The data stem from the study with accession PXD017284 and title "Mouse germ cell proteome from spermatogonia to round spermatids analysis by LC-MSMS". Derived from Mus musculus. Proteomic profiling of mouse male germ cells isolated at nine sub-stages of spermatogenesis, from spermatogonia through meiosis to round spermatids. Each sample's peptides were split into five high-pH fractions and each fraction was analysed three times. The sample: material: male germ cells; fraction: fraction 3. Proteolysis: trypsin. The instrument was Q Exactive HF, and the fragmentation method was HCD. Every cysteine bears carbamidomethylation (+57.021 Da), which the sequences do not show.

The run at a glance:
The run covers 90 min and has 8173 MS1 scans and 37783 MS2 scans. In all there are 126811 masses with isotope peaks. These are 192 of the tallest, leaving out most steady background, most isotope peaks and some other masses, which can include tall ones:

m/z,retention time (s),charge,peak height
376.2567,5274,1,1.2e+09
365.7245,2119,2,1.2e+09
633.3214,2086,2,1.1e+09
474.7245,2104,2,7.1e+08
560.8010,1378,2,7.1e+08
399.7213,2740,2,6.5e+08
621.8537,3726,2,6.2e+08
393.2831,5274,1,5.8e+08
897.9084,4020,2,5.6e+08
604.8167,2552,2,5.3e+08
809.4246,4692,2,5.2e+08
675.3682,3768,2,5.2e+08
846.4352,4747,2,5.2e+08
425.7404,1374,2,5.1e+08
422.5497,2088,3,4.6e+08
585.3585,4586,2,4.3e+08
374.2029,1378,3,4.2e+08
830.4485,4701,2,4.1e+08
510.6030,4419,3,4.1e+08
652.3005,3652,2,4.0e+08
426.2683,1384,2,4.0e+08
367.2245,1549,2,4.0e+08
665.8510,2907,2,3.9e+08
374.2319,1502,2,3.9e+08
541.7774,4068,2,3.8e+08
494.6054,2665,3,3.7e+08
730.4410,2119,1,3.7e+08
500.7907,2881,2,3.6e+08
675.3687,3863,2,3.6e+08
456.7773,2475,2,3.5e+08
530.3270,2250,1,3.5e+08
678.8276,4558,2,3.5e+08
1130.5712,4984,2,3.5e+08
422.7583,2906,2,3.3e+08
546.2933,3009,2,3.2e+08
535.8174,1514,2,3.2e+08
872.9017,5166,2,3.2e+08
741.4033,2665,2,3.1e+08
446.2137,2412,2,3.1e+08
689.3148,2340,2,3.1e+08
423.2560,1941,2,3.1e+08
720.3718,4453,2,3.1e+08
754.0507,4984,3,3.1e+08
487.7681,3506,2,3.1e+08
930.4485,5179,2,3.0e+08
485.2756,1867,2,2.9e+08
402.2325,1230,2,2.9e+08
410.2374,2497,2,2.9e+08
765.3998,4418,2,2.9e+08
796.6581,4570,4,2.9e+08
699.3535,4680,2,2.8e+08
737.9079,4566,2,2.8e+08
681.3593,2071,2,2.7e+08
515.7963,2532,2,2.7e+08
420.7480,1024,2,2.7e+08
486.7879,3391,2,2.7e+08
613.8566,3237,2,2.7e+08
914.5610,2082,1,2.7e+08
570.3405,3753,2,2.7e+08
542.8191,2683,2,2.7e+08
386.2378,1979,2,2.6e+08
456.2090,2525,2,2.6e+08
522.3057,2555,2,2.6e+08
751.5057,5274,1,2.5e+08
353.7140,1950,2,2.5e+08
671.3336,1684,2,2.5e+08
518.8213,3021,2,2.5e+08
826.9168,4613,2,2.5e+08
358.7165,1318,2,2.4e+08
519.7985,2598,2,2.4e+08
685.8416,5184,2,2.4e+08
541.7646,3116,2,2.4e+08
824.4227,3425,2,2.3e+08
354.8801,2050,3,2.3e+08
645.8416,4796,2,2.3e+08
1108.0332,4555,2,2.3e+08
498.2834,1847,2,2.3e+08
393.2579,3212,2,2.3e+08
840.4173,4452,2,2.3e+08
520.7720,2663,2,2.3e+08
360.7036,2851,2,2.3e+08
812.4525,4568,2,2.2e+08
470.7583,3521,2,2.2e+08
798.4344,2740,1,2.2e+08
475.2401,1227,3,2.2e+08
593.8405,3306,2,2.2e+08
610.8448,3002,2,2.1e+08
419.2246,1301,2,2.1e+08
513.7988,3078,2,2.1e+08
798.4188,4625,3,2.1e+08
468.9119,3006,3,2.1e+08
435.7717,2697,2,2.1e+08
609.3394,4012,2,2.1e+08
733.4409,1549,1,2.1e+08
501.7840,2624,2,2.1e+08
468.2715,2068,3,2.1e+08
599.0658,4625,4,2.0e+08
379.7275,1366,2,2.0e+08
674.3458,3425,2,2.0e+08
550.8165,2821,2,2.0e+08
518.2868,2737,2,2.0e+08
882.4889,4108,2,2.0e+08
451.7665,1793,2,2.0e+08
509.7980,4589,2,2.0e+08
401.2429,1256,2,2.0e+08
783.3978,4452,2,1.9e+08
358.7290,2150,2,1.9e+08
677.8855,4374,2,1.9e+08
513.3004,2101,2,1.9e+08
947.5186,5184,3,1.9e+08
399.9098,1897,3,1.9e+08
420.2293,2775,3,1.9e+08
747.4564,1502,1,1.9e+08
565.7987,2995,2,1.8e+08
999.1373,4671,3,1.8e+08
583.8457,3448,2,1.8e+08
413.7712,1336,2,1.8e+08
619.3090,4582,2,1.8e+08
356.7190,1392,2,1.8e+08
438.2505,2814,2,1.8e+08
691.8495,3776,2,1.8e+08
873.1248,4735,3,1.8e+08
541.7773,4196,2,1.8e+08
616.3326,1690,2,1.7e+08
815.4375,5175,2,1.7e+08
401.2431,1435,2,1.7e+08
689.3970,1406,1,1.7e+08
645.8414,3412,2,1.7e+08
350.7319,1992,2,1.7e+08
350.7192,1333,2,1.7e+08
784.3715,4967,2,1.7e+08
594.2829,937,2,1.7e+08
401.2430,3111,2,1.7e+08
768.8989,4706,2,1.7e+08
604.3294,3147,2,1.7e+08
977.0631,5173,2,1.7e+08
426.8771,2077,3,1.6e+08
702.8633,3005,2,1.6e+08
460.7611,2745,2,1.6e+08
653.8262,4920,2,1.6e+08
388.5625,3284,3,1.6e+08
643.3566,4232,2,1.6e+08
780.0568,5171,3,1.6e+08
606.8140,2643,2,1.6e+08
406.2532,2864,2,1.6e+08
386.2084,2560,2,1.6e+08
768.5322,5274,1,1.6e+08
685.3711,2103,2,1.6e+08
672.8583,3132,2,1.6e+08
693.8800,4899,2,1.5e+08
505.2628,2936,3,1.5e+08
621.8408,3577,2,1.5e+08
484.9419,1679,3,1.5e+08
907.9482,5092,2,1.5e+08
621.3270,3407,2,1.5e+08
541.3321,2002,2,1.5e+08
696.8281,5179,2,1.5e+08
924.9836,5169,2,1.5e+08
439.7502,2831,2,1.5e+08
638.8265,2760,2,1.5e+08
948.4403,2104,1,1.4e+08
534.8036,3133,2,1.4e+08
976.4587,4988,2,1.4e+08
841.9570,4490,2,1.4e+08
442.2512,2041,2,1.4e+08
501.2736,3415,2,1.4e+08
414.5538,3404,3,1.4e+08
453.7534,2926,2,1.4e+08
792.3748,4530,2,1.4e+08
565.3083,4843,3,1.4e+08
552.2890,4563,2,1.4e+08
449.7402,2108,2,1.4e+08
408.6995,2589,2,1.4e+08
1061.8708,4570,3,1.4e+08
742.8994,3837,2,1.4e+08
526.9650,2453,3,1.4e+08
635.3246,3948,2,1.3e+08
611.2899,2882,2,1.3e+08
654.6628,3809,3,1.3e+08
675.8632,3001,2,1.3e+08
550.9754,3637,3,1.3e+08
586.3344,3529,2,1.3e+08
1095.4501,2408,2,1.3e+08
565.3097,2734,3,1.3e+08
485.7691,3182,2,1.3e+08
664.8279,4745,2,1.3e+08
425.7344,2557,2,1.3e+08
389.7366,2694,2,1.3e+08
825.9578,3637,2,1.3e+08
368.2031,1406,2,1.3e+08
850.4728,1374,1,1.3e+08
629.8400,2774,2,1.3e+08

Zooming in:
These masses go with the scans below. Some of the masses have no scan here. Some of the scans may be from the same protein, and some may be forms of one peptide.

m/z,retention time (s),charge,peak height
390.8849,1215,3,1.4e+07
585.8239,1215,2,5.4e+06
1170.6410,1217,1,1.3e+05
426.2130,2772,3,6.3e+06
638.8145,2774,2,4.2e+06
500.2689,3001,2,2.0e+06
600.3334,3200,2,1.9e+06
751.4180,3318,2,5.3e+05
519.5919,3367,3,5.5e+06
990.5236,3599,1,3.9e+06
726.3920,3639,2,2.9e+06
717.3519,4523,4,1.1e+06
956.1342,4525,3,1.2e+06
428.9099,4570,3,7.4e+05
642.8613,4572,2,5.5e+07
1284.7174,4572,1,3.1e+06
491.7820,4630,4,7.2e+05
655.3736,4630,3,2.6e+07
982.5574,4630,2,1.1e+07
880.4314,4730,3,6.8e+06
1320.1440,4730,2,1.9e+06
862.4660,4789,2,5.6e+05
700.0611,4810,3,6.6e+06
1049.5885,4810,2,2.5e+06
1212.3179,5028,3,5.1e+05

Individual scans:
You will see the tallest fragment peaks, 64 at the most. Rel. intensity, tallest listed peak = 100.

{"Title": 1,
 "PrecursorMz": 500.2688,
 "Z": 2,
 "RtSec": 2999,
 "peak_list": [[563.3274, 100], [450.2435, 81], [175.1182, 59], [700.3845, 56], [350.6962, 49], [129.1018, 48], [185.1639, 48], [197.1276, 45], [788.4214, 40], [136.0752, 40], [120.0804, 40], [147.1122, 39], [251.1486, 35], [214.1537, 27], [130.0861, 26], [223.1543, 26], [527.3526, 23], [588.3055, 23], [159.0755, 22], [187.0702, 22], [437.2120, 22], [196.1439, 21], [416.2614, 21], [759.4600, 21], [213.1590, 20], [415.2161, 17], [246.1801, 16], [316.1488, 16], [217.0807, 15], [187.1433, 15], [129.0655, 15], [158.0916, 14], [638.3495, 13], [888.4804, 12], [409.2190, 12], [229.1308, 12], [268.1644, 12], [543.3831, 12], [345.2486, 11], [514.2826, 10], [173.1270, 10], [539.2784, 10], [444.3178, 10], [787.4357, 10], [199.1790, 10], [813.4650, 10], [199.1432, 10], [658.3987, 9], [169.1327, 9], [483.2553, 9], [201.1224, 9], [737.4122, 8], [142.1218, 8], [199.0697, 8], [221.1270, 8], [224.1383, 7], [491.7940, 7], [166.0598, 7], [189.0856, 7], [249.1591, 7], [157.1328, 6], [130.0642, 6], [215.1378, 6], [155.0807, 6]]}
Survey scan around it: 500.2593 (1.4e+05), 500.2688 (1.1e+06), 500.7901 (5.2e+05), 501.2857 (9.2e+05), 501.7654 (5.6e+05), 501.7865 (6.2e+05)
Assignments:
- 175.1182: y1 +R
- 450.2435: y4 +GFA
- 563.3274: y5 +L
- 700.3845: y6 +H
- 350.6962: y6^2
- 813.4650: y7 +L
- 187.0702: b2 +DA
- 437.2120: b4 +LH
- 158.0916: y1-17
- 229.1308: y2-17
- 159.0755: a2
- 409.2190: a4
- 120.0804: immonium F
Proposed sequence: DALHLGFAR 99%

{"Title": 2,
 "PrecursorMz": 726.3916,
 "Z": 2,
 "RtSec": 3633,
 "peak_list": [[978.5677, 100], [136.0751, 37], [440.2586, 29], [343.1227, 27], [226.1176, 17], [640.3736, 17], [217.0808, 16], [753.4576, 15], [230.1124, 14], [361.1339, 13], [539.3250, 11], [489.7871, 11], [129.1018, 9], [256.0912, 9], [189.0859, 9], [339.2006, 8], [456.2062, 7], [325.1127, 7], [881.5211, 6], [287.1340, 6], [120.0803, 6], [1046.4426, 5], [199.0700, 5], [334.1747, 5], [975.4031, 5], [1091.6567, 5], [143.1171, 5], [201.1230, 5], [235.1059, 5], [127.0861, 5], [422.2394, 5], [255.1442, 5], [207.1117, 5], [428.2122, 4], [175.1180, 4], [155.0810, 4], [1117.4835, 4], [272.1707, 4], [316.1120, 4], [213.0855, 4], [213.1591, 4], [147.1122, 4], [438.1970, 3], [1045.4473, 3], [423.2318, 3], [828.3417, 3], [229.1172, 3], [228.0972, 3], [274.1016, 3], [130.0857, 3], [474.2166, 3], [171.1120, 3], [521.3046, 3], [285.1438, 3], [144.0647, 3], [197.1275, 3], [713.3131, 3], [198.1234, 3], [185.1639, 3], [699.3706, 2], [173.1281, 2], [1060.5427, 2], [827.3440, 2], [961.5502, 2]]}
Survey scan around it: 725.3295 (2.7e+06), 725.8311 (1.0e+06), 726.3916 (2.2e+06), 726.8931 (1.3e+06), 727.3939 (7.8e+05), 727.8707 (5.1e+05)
Assignments:
- 175.1180: y1 +R
- 272.1707: y2 +P
- 440.2586: y4 +PA
- 539.3250: y5 +V
- 640.3736: y6 +T
- 753.4576: y7 +L
- 881.5211: y8 +Q
- 978.5677: y9 +P
- 489.7871: y9^2
- 1091.6567: y10 +L
- 217.0808: b2 +DT
- 274.1016: b3 +G
- 361.1339: b4 +S
- 474.2166: b5 +L
- 255.1442: y2-17
- 423.2318: y4-17
- 961.5502: y9-17
- 199.0700: b2-18
- 256.0912: b3-18
- 343.1227: b4-18
- 456.2062: b5-18
- 189.0859: a2
- 173.1281: int(SL-28)
- 197.1275: int(VP)
- 198.1234: int(PQ-28)
- 201.1230: int(SL)
- 226.1176: int(PQ)
- 339.2006: int(LPQ)
Proposed sequence: DTGSLPQLTVPAPR 99%

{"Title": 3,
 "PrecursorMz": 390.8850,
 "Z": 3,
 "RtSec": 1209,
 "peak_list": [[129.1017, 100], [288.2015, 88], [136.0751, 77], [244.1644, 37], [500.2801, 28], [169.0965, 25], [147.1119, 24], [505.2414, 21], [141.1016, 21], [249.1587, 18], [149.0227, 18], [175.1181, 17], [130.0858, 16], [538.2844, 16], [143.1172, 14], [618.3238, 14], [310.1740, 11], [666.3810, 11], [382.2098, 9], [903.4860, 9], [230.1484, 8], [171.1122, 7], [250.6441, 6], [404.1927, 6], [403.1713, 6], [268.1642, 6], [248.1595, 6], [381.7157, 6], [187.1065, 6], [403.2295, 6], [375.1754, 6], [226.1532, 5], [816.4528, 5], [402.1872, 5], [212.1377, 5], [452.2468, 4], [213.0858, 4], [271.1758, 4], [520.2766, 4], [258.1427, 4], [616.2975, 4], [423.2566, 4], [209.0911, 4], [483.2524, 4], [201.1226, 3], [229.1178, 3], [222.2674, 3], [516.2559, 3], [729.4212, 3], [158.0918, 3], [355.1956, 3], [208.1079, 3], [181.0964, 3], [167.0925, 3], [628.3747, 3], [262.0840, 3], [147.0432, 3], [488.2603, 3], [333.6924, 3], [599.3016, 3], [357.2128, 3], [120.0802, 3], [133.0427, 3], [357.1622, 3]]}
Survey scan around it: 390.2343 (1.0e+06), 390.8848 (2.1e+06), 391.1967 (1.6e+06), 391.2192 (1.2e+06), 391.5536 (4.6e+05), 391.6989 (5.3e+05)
Assignments:
- 175.1181: y1 +R
- 288.2015: y2 +I
- 403.2295: y3 +D
- 500.2801: y4 +P
- 250.6441: y4^2
- 628.3747: y5 +K
- 729.4212: y6 +T
- 816.4528: y7 +S
- 903.4860: y8 +S
- 452.2468: y8^2
- 169.0965: b2 +PA
- 268.1642: b3 +V
- 355.1956: b4 +S
- 158.0918: y1-17
- 271.1758: y2-17
- 483.2524: y4-17
- 141.1016: a2
- 258.1427: int(AVS)
Proposed sequence: PAVSSTKPDIR 99%

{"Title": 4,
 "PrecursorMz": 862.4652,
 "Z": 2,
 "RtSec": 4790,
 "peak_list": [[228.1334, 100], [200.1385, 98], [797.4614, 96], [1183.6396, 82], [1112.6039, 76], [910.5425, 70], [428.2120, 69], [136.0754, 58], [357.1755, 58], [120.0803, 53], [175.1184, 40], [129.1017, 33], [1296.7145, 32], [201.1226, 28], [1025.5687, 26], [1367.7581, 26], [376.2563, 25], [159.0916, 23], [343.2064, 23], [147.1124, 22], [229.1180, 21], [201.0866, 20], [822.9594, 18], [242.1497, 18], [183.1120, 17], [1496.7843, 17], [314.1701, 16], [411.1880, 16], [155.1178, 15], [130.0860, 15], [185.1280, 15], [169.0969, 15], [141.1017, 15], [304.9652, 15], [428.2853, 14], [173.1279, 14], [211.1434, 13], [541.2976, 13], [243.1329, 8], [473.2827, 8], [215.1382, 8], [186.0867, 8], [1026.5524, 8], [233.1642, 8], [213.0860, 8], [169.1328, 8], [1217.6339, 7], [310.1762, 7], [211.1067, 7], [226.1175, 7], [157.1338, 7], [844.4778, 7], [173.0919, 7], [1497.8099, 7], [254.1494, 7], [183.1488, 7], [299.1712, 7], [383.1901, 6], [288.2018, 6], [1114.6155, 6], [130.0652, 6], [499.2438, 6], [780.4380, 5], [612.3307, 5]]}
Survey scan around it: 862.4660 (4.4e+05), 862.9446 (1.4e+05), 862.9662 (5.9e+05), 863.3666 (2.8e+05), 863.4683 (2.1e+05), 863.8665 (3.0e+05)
Assignments:
- 175.1184: y1 +R
- 288.2018: y2 +L
- 473.2827: y4 +GQ
- 797.4614: y7 +PNL
- 910.5425: y8 +L
- 1025.5687: y9 +D
- 1112.6039: y10 +S
- 1183.6396: y11 +A
- 1296.7145: y12 +L
- 1367.7581: y13 +A
- 228.1334: b2 +NI
- 357.1755: b3 +E
- 428.2120: b4 +A
- 541.2976: b5 +L
- 612.3307: b6 +A
- 780.4380: y7-17
- 211.1067: b2-17
- 411.1880: b4-17
- 200.1385: a2
- 157.1338: int(AL-28)
- 173.0919: int(EA-28)
- 183.1488: int(LP-28)
- 185.1280: int(AL)
- 186.0867: int(GQ)
- 201.0866: int(EA)
- 201.1226: int(DL-28)
- 211.1434: int(LP)
- 215.1382: int(IE-28)
- 229.1180: int(DL)
- 242.1497: int(QL)
- 243.1329: int(IE)
- 299.1712: int(LGQ)
- 314.1701: int(IEA)
Proposed sequence: NIEALASDLPNLGQLR 99%

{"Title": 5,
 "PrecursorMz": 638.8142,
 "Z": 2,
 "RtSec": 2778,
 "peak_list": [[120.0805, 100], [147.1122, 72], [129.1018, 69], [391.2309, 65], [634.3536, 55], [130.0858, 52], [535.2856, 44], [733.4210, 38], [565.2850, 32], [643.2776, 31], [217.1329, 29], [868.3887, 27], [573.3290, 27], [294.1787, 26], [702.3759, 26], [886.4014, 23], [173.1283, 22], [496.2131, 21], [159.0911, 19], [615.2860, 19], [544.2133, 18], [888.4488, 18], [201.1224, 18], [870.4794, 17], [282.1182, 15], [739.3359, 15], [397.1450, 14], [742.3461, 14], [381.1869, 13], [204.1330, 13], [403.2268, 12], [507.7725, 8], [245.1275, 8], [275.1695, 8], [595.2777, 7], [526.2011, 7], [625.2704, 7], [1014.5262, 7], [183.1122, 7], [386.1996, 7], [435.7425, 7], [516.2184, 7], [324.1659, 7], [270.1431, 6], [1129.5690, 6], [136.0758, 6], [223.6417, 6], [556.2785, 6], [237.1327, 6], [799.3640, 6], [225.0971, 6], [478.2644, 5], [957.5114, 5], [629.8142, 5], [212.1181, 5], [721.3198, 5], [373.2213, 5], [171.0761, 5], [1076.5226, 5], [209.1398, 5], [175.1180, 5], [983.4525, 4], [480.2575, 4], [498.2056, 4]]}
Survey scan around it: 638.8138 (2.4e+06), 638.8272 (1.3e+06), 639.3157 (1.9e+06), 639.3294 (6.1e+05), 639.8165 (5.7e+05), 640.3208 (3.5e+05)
Assignments:
- 147.1122: y1 +K
- 294.1787: y2 +F
- 391.2309: y3 +P
- 478.2644: y4 +S
- 535.2856: y5 +G
- 634.3536: y6 +V
- 733.4210: y7 +V
- 870.4794: y8 +H
- 435.7425: y8^2
- 957.5114: y9 +S
- 1014.5262: y10 +G
- 507.7725: y10^2
- 1129.5690: y11 +N[Deamidated]
- 565.2850: y11^2
- 544.2133: b5
- 643.2776: b6 +V
- 742.3461: b7 +V
- 799.3640: b8 +G
- 886.4014: b9 +S
- 983.4525: b10 +P
- 129.1018: y1-18
- 130.0858: y1-17
- 373.2213: y3-18
- 556.2785: y11-18^2
- 526.2011: b5-18
- 625.2704: b6-18
- 868.3887: b9-18
- 516.2184: a5
- 615.2860: a6
- 629.8142: p-18^2
- 209.1398: int(HV-28)
- 217.1329: int(PF-28)
- 225.0971: int(SH)
- 237.1327: int(HV)
- 245.1275: int(PF)
- 282.1182: int(GSH)
- 324.1659: int(SHV)
- 381.1869: int(GSHV)
- 397.1450: int(N[Deamidated]GSH)
- 120.0805: immonium F
Proposed sequence: FN[Deamidated]GSHVVGSPFK 99%

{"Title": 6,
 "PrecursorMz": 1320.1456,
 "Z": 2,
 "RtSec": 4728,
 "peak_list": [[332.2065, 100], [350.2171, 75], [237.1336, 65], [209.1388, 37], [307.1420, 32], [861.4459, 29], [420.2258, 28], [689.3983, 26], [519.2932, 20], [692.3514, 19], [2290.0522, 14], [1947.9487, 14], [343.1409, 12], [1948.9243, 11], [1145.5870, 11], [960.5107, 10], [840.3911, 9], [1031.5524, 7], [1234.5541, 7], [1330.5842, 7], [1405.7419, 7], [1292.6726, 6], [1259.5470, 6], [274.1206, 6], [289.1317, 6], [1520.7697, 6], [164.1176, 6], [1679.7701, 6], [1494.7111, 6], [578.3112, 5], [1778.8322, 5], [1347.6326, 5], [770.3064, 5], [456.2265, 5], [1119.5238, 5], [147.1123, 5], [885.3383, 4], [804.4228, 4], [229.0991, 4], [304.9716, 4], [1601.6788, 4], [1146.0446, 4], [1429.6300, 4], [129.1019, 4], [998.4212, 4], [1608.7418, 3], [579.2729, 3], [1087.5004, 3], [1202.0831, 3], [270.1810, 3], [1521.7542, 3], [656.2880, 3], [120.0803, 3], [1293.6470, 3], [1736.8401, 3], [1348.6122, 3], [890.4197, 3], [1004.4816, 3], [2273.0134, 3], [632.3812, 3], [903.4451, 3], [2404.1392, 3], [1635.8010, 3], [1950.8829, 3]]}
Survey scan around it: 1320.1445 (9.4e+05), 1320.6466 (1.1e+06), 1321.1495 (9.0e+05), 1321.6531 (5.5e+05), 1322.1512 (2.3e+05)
Assignments:
- 147.1123: y1 +K
- 307.1420: y2 +C
- 420.2258: y3 +L
- 519.2932: y4 +V
- 632.3812: y5 +I
- 689.3983: y6 +G
- 804.4228: y7 +D
- 861.4459: y8 +G
- 960.5107: y9 +V
- 1031.5524: y10 +A
- 1145.5870: y11 +N
- 1292.6726: y12 +F
- 1405.7419: y13 +L
- 1520.7697: y14 +D
- 1635.8010: y15 +D
- 1736.8401: y16 +T
- 1947.9487: y18 +PN
- 2290.0522: y21 +PMN
- 1202.0831: y22^2 +I
- 237.1336: b2 +HV
- 350.2171: b3 +I
- 578.3112: b5 +PM
- 692.3514: b6 +N
- 903.4451: b8 +PN
- 1004.4816: b9 +T
- 1119.5238: b10 +D
- 1234.5541: b11 +D
- 1347.6326: b12 +L
- 1494.7111: b13 +F
- 1608.7418: b14 +N
- 1679.7701: b15 +A
- 840.3911: b15^2
- 1778.8322: b16 +V
- 1950.8829: b18 +GD
- 129.1019: y1-18
- 289.1317: y2-18
- 332.2065: b3-18
- 209.1388: a2
- 229.0991: int(PM)
- 270.1810: int(GIV)
- 274.1206: int(LC)
- 343.1409: int(PMN)
- 456.2265: int(IPMN)
- 656.2880: int(PNTDDL)
- 120.0803: immonium F
Proposed sequence: HVIPMNPNTDDLFNAVGDGIVLCK 99%

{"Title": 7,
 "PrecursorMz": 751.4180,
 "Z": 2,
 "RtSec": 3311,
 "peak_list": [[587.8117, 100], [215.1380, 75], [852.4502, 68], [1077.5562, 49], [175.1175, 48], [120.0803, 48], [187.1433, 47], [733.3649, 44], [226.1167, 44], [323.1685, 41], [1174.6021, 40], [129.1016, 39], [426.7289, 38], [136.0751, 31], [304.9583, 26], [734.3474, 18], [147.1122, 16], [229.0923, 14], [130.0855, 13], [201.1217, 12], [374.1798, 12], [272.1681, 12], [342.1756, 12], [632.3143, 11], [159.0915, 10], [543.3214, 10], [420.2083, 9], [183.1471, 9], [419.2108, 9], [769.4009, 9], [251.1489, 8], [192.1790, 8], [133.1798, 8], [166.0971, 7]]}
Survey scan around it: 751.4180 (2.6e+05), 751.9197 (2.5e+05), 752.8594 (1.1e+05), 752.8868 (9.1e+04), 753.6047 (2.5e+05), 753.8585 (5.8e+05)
Assignments:
- 175.1175: y1 +R
- 272.1681: y2 +P
- 543.3214: y5 +VAT
- 852.4502: y8 +PPD
- 426.7289: y8^2
- 1077.5562: y10 +PQ
- 1174.6021: y11 +P
- 587.8117: y11^2
- 215.1380: b2 +TL
- 187.1433: a2
- 226.1167: int(PQ)
- 323.1685: int(PPQ)
Proposed sequence: TLLPPQPPDVATPR 99%

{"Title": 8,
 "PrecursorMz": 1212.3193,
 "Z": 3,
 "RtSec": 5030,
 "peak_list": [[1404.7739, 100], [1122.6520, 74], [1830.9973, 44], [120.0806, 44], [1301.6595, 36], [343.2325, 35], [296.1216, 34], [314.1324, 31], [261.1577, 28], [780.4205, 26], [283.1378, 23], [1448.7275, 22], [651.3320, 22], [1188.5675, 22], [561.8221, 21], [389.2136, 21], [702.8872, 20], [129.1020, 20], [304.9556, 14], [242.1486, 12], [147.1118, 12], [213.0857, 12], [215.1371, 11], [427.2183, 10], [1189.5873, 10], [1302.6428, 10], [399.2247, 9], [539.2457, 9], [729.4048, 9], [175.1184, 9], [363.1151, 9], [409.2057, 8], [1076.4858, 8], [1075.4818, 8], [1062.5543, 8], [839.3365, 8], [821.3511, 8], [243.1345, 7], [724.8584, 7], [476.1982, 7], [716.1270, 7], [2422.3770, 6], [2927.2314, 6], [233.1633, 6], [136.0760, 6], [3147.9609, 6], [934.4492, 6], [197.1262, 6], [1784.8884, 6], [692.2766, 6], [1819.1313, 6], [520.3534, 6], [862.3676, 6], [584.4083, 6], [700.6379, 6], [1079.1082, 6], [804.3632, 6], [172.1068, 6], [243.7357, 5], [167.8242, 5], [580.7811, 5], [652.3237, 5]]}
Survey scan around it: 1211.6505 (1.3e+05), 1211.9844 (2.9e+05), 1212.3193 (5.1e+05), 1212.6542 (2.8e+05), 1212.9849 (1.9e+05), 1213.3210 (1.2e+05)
Assignments:
- 147.1118: y1 +K
- 343.2325: y3 +PV
- 584.4083: y5 +IK
- 1122.6520: y10
- 561.8221: y10^2
- 1404.7739: y13 +PGQ
- 702.8872: y13^2
- 1830.9973: y17
- 243.1345: b2 +EL
- 409.2057: b7^2
- 1075.4818: b9 +EE
- 1188.5675: b10 +L
- 1301.6595: b11 +L
- 651.3320: b11^2
- 1448.7275: b12 +F
- 724.8584: b12^2
- 129.1020: y1-18
- 215.1371: a2
- 197.1262: int(PV)
- 213.0857: int(PD)
- 233.1633: int(LF-28)
- 242.1486: int(LQ)
- 261.1577: int(LF)
- 283.1378: int(PGQ)
- 296.1216: int(PDT-18)
- 314.1324: int(PDT)
- 389.2136: int(FLQ)
- 427.2183: int(LPDT)
- 539.2457: int(PPTQD)
- 652.3237: int(PPTQDI)
- 120.0806: immonium F
- 1076.4858: b9 13C
Proposed sequence: ELSLMKDEELLFLQLPDTLPGQPPTQDIKPVK picked at isotope +2 90%

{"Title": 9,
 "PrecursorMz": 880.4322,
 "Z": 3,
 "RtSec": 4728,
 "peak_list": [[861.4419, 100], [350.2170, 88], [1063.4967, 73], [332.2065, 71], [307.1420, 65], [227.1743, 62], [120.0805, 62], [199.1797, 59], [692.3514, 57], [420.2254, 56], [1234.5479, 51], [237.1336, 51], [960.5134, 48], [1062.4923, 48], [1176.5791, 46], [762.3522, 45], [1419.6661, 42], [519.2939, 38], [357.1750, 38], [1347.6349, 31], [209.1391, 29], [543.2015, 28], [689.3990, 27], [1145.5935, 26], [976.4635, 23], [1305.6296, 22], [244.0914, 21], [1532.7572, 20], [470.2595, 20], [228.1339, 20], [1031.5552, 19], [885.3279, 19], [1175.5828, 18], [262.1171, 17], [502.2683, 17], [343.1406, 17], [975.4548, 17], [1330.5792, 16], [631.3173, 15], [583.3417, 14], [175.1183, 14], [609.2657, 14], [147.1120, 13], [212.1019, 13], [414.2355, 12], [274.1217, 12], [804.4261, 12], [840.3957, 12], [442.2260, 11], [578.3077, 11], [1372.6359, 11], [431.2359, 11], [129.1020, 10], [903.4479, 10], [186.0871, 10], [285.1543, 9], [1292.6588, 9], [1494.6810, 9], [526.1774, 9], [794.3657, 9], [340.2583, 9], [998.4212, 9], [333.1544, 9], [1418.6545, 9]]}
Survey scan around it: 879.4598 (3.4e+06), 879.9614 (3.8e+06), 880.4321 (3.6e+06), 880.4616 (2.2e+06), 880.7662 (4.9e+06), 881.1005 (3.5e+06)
The same neutral mass as scan 6, at another charge and at about the same time. Recurring here: scan 6's y4, y6, y7, y8, y9, y10, y11 and y12.
Assignments:
- 147.1120: y1 +K
- 307.1420: y2 +C
- 420.2254: y3 +L
- 519.2939: y4 +V
- 689.3990: y6 +GI
- 804.4261: y7 +D
- 861.4419: y8 +G
- 960.5134: y9 +V
- 1031.5552: y10 +A
- 1145.5935: y11 +N
- 1292.6588: y12 +F
- 237.1336: b2 +HV
- 350.2170: b3 +I
- 578.3077: b5 +PM
- 692.3514: b6 +N
- 903.4479: b8 +PN
- 1234.5479: b11 +TDD
- 1347.6349: b12 +L
- 840.3957: b15^2 +FNA
- 129.1020: y1-18
- 502.2683: y4-17
- 332.2065: b3-18
- 609.2657: b11-17^2
- 209.1391: a2
- 186.0871: int(NA)
- 212.1019: int(NP)
- 228.1339: int(AVG)
- 262.1171: int(FN)
- 274.1217: int(LC)
- 285.1543: int(NAV)
- 333.1544: int(FNA)
- 343.1406: int(PMN)
- 543.2015: int(PNTDD)
- 120.0805: immonium F
Proposed sequence: HVIPMNPNTDDLFNAVGDGIVLCK 99%

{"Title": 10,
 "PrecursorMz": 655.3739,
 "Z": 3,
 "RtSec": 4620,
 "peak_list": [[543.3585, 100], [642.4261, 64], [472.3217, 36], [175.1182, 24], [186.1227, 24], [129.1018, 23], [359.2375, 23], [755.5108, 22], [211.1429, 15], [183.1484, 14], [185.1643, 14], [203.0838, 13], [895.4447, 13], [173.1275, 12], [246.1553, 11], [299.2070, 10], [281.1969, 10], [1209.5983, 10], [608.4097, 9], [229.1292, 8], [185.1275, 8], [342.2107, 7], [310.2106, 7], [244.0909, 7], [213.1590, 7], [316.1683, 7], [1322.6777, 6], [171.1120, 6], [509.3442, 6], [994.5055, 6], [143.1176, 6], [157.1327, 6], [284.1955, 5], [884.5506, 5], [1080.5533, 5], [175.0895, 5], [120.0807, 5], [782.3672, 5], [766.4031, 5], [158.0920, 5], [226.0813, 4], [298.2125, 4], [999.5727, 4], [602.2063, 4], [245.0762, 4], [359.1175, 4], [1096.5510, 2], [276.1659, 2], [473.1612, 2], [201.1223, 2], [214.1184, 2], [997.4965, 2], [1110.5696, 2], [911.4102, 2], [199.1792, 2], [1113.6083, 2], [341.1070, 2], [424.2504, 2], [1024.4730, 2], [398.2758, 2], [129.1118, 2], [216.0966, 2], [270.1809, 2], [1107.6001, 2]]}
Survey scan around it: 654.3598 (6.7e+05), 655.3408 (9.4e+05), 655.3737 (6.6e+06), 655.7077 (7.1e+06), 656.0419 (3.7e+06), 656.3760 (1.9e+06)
Assignments:
- 175.1182: y1 +R
- 246.1553: y2 +A
- 359.2375: y3 +I
- 472.3217: y4 +I
- 543.3585: y5 +A
- 642.4261: y6 +V
- 755.5108: y7 +L
- 884.5506: y8 +E
- 999.5727: y9 +D
- 1113.6083: y10 +N
- 186.1227: b2 +GK
- 299.2070: b3 +L
- 509.3442: b5 +PI
- 608.4097: b6 +V
- 1080.5533: b10
- 1209.5983: b11 +E
- 1322.6777: b12 +L
- 158.0920: y1-17
- 229.1292: y2-17
- 342.2107: y3-17
- 281.1969: b3-18
- 143.1176: int(VA-28)
- 157.1327: int(AI-28)
- 171.1120: int(VA)
- 183.1484: int(LP-28)
- 185.1275: int(AI)
- 185.1643: int(IV-28)
- 211.1429: int(LP)
- 213.1590: int(IV)
- 214.1184: int(VN)
- 216.0966: int(NE-28)
- 226.0813: int(NE-18)
- 244.0909: int(NE)
- 245.0762: int(DE)
- 284.1955: int(LVA)
- 298.2125: int(AII)
- 310.2106: int(PIV)
- 341.1070: int(END-18)
- 359.1175: int(END)
- 424.2504: int(PIVN)
- 473.1612: int(NEND)
- 129.1118: immonium R
Proposed sequence: GKLPIVNENDELVAIIAR 75%; alternatively GKLPIVNDQDELVAIIAR 20%
The evidence is split between these peptides.

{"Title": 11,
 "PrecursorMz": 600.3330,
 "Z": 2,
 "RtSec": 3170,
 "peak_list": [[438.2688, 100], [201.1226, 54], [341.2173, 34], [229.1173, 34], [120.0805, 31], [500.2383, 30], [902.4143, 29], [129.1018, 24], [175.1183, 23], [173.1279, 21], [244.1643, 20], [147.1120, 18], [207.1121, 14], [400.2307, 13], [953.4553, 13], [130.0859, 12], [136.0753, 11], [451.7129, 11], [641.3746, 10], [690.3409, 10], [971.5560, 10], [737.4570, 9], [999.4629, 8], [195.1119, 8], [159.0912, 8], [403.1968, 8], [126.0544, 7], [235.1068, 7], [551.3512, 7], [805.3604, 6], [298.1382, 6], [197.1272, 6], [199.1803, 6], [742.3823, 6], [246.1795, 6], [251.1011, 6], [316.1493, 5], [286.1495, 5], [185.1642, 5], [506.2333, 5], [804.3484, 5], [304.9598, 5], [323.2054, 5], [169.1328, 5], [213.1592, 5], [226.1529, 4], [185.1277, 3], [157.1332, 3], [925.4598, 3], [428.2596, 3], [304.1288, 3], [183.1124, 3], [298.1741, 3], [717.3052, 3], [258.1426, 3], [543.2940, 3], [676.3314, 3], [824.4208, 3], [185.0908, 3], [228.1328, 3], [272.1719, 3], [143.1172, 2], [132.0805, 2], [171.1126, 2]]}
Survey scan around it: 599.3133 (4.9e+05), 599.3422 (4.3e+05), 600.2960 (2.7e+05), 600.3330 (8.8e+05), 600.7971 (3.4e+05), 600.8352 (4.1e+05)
Assignments:
- 147.1120: y1 +K
- 244.1643: y2 +P
- 341.2173: y3 +P
- 438.2688: y4 +P
- 551.3512: y5 +I
- 737.4570: y7 +SV
- 971.5560: y9 +SF
- 229.1173: b2 +VE
- 316.1493: b3 +S
- 129.1018: y1-18
- 130.0859: y1-17
- 226.1529: y2-18
- 323.2054: y3-18
- 298.1382: b3-18
- 201.1226: a2
- 185.1642: int(VI-28)
- 195.1119: int(PP)
- 207.1121: int(SF-28)
- 213.1592: int(VI)
- 235.1068: int(SF)
- 120.0805: immonium F
Proposed sequence: VESFSVIPPPK 99%
Likely also present: SLPPDMMVGPR/2 at m/z 600.30, with y1 175.1183, y2 272.1719, b3 298.1741, y4 428.2596, y6 690.3409, y7 805.3604, y8 902.4143

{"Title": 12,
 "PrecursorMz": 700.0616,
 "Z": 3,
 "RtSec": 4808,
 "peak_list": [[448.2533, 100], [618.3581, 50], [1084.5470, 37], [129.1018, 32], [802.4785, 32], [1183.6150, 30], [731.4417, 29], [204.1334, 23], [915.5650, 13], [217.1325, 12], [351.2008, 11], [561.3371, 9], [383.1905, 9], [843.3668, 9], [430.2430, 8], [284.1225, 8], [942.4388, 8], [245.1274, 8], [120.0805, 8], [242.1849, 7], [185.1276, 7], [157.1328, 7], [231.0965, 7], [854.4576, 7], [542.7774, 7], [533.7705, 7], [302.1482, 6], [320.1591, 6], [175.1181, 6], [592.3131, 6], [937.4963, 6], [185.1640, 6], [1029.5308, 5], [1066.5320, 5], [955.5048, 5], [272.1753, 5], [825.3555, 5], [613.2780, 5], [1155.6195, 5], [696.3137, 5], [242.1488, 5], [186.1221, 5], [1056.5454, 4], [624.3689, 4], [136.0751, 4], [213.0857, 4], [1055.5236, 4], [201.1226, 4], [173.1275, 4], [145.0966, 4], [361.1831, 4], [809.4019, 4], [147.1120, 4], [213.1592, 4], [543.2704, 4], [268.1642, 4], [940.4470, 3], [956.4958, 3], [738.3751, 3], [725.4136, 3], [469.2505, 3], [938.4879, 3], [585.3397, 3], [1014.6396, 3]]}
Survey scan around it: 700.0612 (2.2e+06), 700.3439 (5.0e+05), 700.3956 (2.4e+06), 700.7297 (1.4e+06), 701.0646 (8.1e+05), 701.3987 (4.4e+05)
Assignments:
- 147.1120: y1 +K
- 204.1334: y2 +G
- 351.2008: y3 +F
- 448.2533: y4 +P
- 561.3371: y5 +L
- 618.3581: y6 +G
- 731.4417: y7 +L
- 802.4785: y8 +A
- 915.5650: y9 +I
- 242.1849: b2 +KL
- 624.3689: b6
- 725.4136: b7 +T
- 854.4576: b8 +E
- 955.5048: b9 +T
- 1084.5470: b10 +E
- 542.7774: b10^2
- 1183.6150: b11 +V
- 592.3131: b11^2
- 129.1018: y1-18
- 186.1221: y2-18
- 430.2430: y4-18
- 937.4963: b9-18
- 469.2505: b9-18^2
- 1066.5320: b10-18
- 533.7705: b10-18^2
- 1056.5454: a10
- 1155.6195: a11
- 157.1328: int(IA-28)
- 173.1275: int(VT-28)
- 185.1276: int(IA)
- 185.1640: int(VI-28)
- 201.1226: int(VT)
- 213.0857: int(TE-18)
- 213.1592: int(VI)
- 217.1325: int(PF-28)
- 231.0965: int(TE)
- 242.1488: int(ALG)
- 245.1274: int(PF)
- 268.1642: int(LPG)
- 284.1225: int(PGE)
- 302.1482: int(PFG)
- 383.1905: int(PGEV)
- 613.2780: int(PGEVTE)
- 120.0805: immonium F
Proposed sequence: KLPGEVTETEVIALGLPFGK 99%

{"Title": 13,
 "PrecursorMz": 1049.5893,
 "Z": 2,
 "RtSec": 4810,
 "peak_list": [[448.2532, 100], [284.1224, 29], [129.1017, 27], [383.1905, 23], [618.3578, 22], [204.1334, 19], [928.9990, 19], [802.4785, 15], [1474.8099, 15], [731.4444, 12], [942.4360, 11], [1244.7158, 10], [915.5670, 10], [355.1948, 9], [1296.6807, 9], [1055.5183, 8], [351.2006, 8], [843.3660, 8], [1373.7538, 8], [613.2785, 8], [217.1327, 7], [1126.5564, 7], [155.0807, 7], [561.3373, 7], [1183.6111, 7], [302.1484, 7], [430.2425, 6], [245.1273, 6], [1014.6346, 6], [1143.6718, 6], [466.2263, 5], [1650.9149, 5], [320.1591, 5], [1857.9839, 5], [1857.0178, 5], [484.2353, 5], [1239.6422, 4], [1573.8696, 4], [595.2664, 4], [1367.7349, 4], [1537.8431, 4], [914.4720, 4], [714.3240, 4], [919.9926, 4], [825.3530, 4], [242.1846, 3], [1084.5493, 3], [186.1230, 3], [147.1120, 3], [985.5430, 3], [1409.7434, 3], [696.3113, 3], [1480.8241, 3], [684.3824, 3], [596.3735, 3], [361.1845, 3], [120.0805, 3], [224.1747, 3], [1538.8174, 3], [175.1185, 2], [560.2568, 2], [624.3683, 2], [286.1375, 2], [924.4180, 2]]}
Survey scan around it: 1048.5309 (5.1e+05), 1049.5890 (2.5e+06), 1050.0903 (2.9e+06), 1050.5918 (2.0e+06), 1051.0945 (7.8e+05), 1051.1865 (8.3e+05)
Same neutral mass as scan 12, at another charge and at about the same time. The peaks in common include scan 12's y2, y3, y4, y5, y6, y7, y8 and y9.
Assignments:
- 147.1120: y1 +K
- 204.1334: y2 +G
- 351.2006: y3 +F
- 448.2532: y4 +P
- 561.3373: y5 +L
- 618.3578: y6 +G
- 731.4444: y7 +L
- 802.4785: y8 +A
- 915.5670: y9 +I
- 1014.6346: y10 +V
- 1143.6718: y11 +E
- 1244.7158: y12 +T
- 1373.7538: y13 +E
- 1474.8099: y14 +T
- 1573.8696: y15 +V
- 928.9990: y18^2 +PGE
- 985.5430: y19^2 +L
- 242.1846: b2 +KL
- 624.3683: b6
- 1084.5493: b10
- 1183.6111: b11 +V
- 1296.6807: b12 +I
- 1367.7349: b13 +A
- 1480.8241: b14 +L
- 1537.8431: b15 +G
- 1650.9149: b16 +L
- 129.1017: y1-18
- 186.1230: y2-18
- 430.2425: y4-18
- 919.9926: y18-18^2
- 224.1747: b2-18
- 596.3735: a6
- 155.0807: int(PG)
- 217.1327: int(PF-28)
- 245.1273: int(PF)
- 284.1224: int(PGE)
- 286.1375: int(GEV)
- 302.1484: int(PFG)
- 383.1905: int(PGEV)
- 484.2353: int(PGEVT)
- 613.2785: int(PGEVTE)
- 120.0805: immonium F
Proposed sequence: KLPGEVTETEVIALGLPFGK 99%

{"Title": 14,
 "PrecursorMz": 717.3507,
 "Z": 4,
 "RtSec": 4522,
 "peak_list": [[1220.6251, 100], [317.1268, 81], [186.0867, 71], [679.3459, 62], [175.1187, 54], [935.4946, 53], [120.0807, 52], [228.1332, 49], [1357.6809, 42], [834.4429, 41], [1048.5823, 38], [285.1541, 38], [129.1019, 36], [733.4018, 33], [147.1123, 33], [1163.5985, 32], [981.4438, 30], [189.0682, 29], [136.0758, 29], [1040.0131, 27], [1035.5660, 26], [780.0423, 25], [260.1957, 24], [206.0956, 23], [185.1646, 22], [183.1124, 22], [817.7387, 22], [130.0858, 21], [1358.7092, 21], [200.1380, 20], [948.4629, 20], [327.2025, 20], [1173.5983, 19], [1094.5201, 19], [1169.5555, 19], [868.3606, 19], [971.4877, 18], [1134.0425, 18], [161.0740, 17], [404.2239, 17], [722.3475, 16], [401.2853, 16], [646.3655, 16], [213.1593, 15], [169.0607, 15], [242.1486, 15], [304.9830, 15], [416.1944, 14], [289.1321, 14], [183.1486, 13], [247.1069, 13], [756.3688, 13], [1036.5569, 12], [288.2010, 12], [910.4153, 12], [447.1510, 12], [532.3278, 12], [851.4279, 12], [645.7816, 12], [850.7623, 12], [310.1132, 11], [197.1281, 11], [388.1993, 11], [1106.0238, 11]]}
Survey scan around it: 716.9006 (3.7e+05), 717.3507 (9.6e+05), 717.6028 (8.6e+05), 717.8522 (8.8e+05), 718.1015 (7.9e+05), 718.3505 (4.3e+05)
Assignments:
- 175.1187: y1 +R
- 288.2010: y2 +L
- 401.2853: y3 +L
- 532.3278: y4 +M
- 646.3655: y5 +N
- 733.4018: y6 +S
- 834.4429: y7 +T
- 935.4946: y8 +T
- 1048.5823: y9 +L
- 1163.5985: y10 +D
- 1220.6251: y11 +G
- 1357.6809: y12 +H
- 679.3459: y12^2
- 971.4877: y17^2
- 1040.0131: y18^2 +H
- 1134.0425: y20^2 +GM
- 756.3688: y20^3
- 1169.5555: y21^2 +A
- 780.0423: y21^3
- 817.7387: y22^3 +L
- 850.7623: y23^3 +V
- 189.0682: b2 +MG
- 317.1268: b3 +Q
- 416.1944: b4 +V
- 161.0740: a2
- 289.1321: a3
- 388.1993: a4
- 185.1646: int(VL-28)
- 186.0867: int(GQ)
- 200.1380: int(QV-28)
- 213.1593: int(VL)
- 228.1332: int(QV)
- 242.1486: int(LAG)
- 285.1541: int(GQV)
- 310.1132: int(HGD)
Proposed sequence: MGQVLAGMHDQDLIHGDLTTSNMLLR 99%

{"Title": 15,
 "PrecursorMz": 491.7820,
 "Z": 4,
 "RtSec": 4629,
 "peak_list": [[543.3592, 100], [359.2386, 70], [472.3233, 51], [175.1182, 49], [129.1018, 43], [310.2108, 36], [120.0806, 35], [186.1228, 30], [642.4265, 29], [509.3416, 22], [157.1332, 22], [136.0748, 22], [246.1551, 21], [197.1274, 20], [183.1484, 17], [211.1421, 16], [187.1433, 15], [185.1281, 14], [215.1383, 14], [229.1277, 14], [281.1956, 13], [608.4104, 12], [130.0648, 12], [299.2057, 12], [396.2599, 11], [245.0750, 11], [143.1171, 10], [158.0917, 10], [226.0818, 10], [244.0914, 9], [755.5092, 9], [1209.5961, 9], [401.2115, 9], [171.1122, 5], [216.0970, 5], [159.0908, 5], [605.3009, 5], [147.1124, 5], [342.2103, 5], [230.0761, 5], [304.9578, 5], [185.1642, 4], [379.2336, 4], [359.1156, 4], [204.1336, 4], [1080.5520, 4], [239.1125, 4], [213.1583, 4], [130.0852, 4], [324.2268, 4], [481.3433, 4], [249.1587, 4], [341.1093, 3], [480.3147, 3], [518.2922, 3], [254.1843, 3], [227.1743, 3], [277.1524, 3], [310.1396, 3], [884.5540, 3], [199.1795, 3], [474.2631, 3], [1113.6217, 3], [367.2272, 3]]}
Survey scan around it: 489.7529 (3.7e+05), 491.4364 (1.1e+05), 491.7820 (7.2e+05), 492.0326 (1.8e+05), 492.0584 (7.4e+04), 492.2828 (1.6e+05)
Assignments:
- 175.1182: y1 +R
- 246.1551: y2 +A
- 359.2386: y3 +I
- 472.3233: y4 +I
- 543.3592: y5 +A
- 642.4265: y6 +V
- 755.5092: y7 +L
- 884.5540: y8 +E
- 1113.6217: y10 +ND
- 186.1228: b2 +GK
- 299.2057: b3 +L
- 396.2599: b4 +P
- 509.3416: b5 +I
- 608.4104: b6 +V
- 1209.5961: b11
- 605.3009: b11^2
- 158.0917: y1-17
- 229.1277: y2-17
- 342.2103: y3-17
- 281.1956: b3-18
- 379.2336: b4-17
- 474.2631: b9-18^2
- 143.1171: int(VA-28)
- 157.1332: int(AI-28)
- 171.1122: int(VA)
- 183.1484: int(LP-28)
- 185.1281: int(AI)
- 185.1642: int(IV-28)
- 199.1795: int(II-28)
- 211.1421: int(LP)
- 213.1583: int(IV)
- 216.0970: int(NE-28)
- 226.0818: int(NE-18)
- 227.1743: int(II)
- 230.0761: int(ND)
- 244.0914: int(NE)
- 245.0750: int(DE)
- 310.2108: int(PIV)
- 324.2268: int(LPI)
- 341.1093: int(END-18)
- 359.1156: int(END)
Proposed sequence: GKLPIVNENDELVAIIAR 90%; alternatively GKLPIVNDQDELVAIIAR 10%
The evidence is split between these peptides.

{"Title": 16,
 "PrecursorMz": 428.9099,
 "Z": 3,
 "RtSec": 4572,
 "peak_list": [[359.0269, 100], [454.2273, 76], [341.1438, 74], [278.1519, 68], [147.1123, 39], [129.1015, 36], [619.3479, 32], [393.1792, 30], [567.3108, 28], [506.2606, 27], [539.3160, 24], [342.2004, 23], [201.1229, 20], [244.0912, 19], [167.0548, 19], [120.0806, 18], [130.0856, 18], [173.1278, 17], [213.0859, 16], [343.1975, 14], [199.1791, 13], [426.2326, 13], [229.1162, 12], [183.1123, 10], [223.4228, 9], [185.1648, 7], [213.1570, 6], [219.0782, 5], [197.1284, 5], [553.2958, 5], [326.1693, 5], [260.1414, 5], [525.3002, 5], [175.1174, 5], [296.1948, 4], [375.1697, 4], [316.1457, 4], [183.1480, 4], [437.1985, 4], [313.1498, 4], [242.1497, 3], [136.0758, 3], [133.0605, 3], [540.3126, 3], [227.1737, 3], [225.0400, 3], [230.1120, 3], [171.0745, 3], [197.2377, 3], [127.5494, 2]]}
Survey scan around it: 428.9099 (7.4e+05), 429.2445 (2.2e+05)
Assignments:
- 147.1123: y1 +K
- 278.1519: y2 +M
- 393.1792: y3 +D
- 506.2606: y4 +L
- 619.3479: y5 +I
- 326.1693: b3 +IPD
- 454.2273: b4 +Q
- 567.3108: b5 +L
- 129.1015: y1-18
- 130.0856: y1-17
- 260.1414: y2-18
- 375.1697: y3-18
- 437.1985: b4-17
- 183.1480: a2
- 426.2326: a4
- 539.3160: a5
- 341.1438: int(PDQ)
- 342.2004: int(ILD)
- 553.2958: int(PDQLV)
Proposed sequence: IPDQLVILDMK 99%

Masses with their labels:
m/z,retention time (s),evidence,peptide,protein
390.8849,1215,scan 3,PAVSSTKPDIR,Ncbp3
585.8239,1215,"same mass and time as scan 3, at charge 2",PAVSSTKPDIR,Ncbp3
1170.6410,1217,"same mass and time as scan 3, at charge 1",PAVSSTKPDIR,Ncbp3
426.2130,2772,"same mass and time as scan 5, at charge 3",FN[Deamidated]GSHVVGSPFK,Flnb
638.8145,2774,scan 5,FN[Deamidated]GSHVVGSPFK,Flnb
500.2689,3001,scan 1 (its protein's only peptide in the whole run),DALHLGFAR,Zfp36l2 (rests on one peptide)
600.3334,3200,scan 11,VESFSVIPPPK,Ankhd1
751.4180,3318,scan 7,TLLPPQPPDVATPR,Sap130
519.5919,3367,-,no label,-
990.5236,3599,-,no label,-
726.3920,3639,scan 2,DTGSLPQLTVPAPR,Ankhd1
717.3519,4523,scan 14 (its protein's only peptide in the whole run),MGQVLAGMHDQDLIHGDLTTSNMLLR,Tp53rkb (rests on one peptide)
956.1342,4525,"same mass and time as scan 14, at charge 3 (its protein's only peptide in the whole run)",MGQVLAGMHDQDLIHGDLTTSNMLLR,Tp53rkb (rests on one peptide)
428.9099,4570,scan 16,IPDQLVILDMK,Tmed10
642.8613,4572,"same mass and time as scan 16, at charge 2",IPDQLVILDMK,Tmed10
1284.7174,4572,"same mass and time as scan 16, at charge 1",IPDQLVILDMK,Tmed10
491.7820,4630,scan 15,GKLPIVNENDELVAIIAR,Impdh2
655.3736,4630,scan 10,GKLPIVNENDELVAIIAR (uncertain),"Impdh2, if the peptide is right"
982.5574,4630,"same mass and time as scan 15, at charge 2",GKLPIVNENDELVAIIAR,Impdh2
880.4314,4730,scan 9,HVIPMNPNTDDLFNAVGDGIVLCK,Lcp1
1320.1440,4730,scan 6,HVIPMNPNTDDLFNAVGDGIVLCK,Lcp1
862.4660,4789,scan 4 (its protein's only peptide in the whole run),NIEALASDLPNLGQLR,Stab1 (rests on one peptide)
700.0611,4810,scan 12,KLPGEVTETEVIALGLPFGK,Ptbp2
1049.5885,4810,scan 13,KLPGEVTETEVIALGLPFGK,Ptbp2
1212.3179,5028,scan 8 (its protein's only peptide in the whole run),ELSLMKDEELLFLQLPDTLPGQPPTQDIKPVK picked at isotope +2,Polr3d (rests on one peptide)

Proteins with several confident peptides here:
- Scans 2 and 11: 2 peptides of Ankyrin repeat and KH domain containing 1 (Ankhd1, E9PUR0). These scans cover residues 2016-2026 and 2117-2130 of its 2548 residues.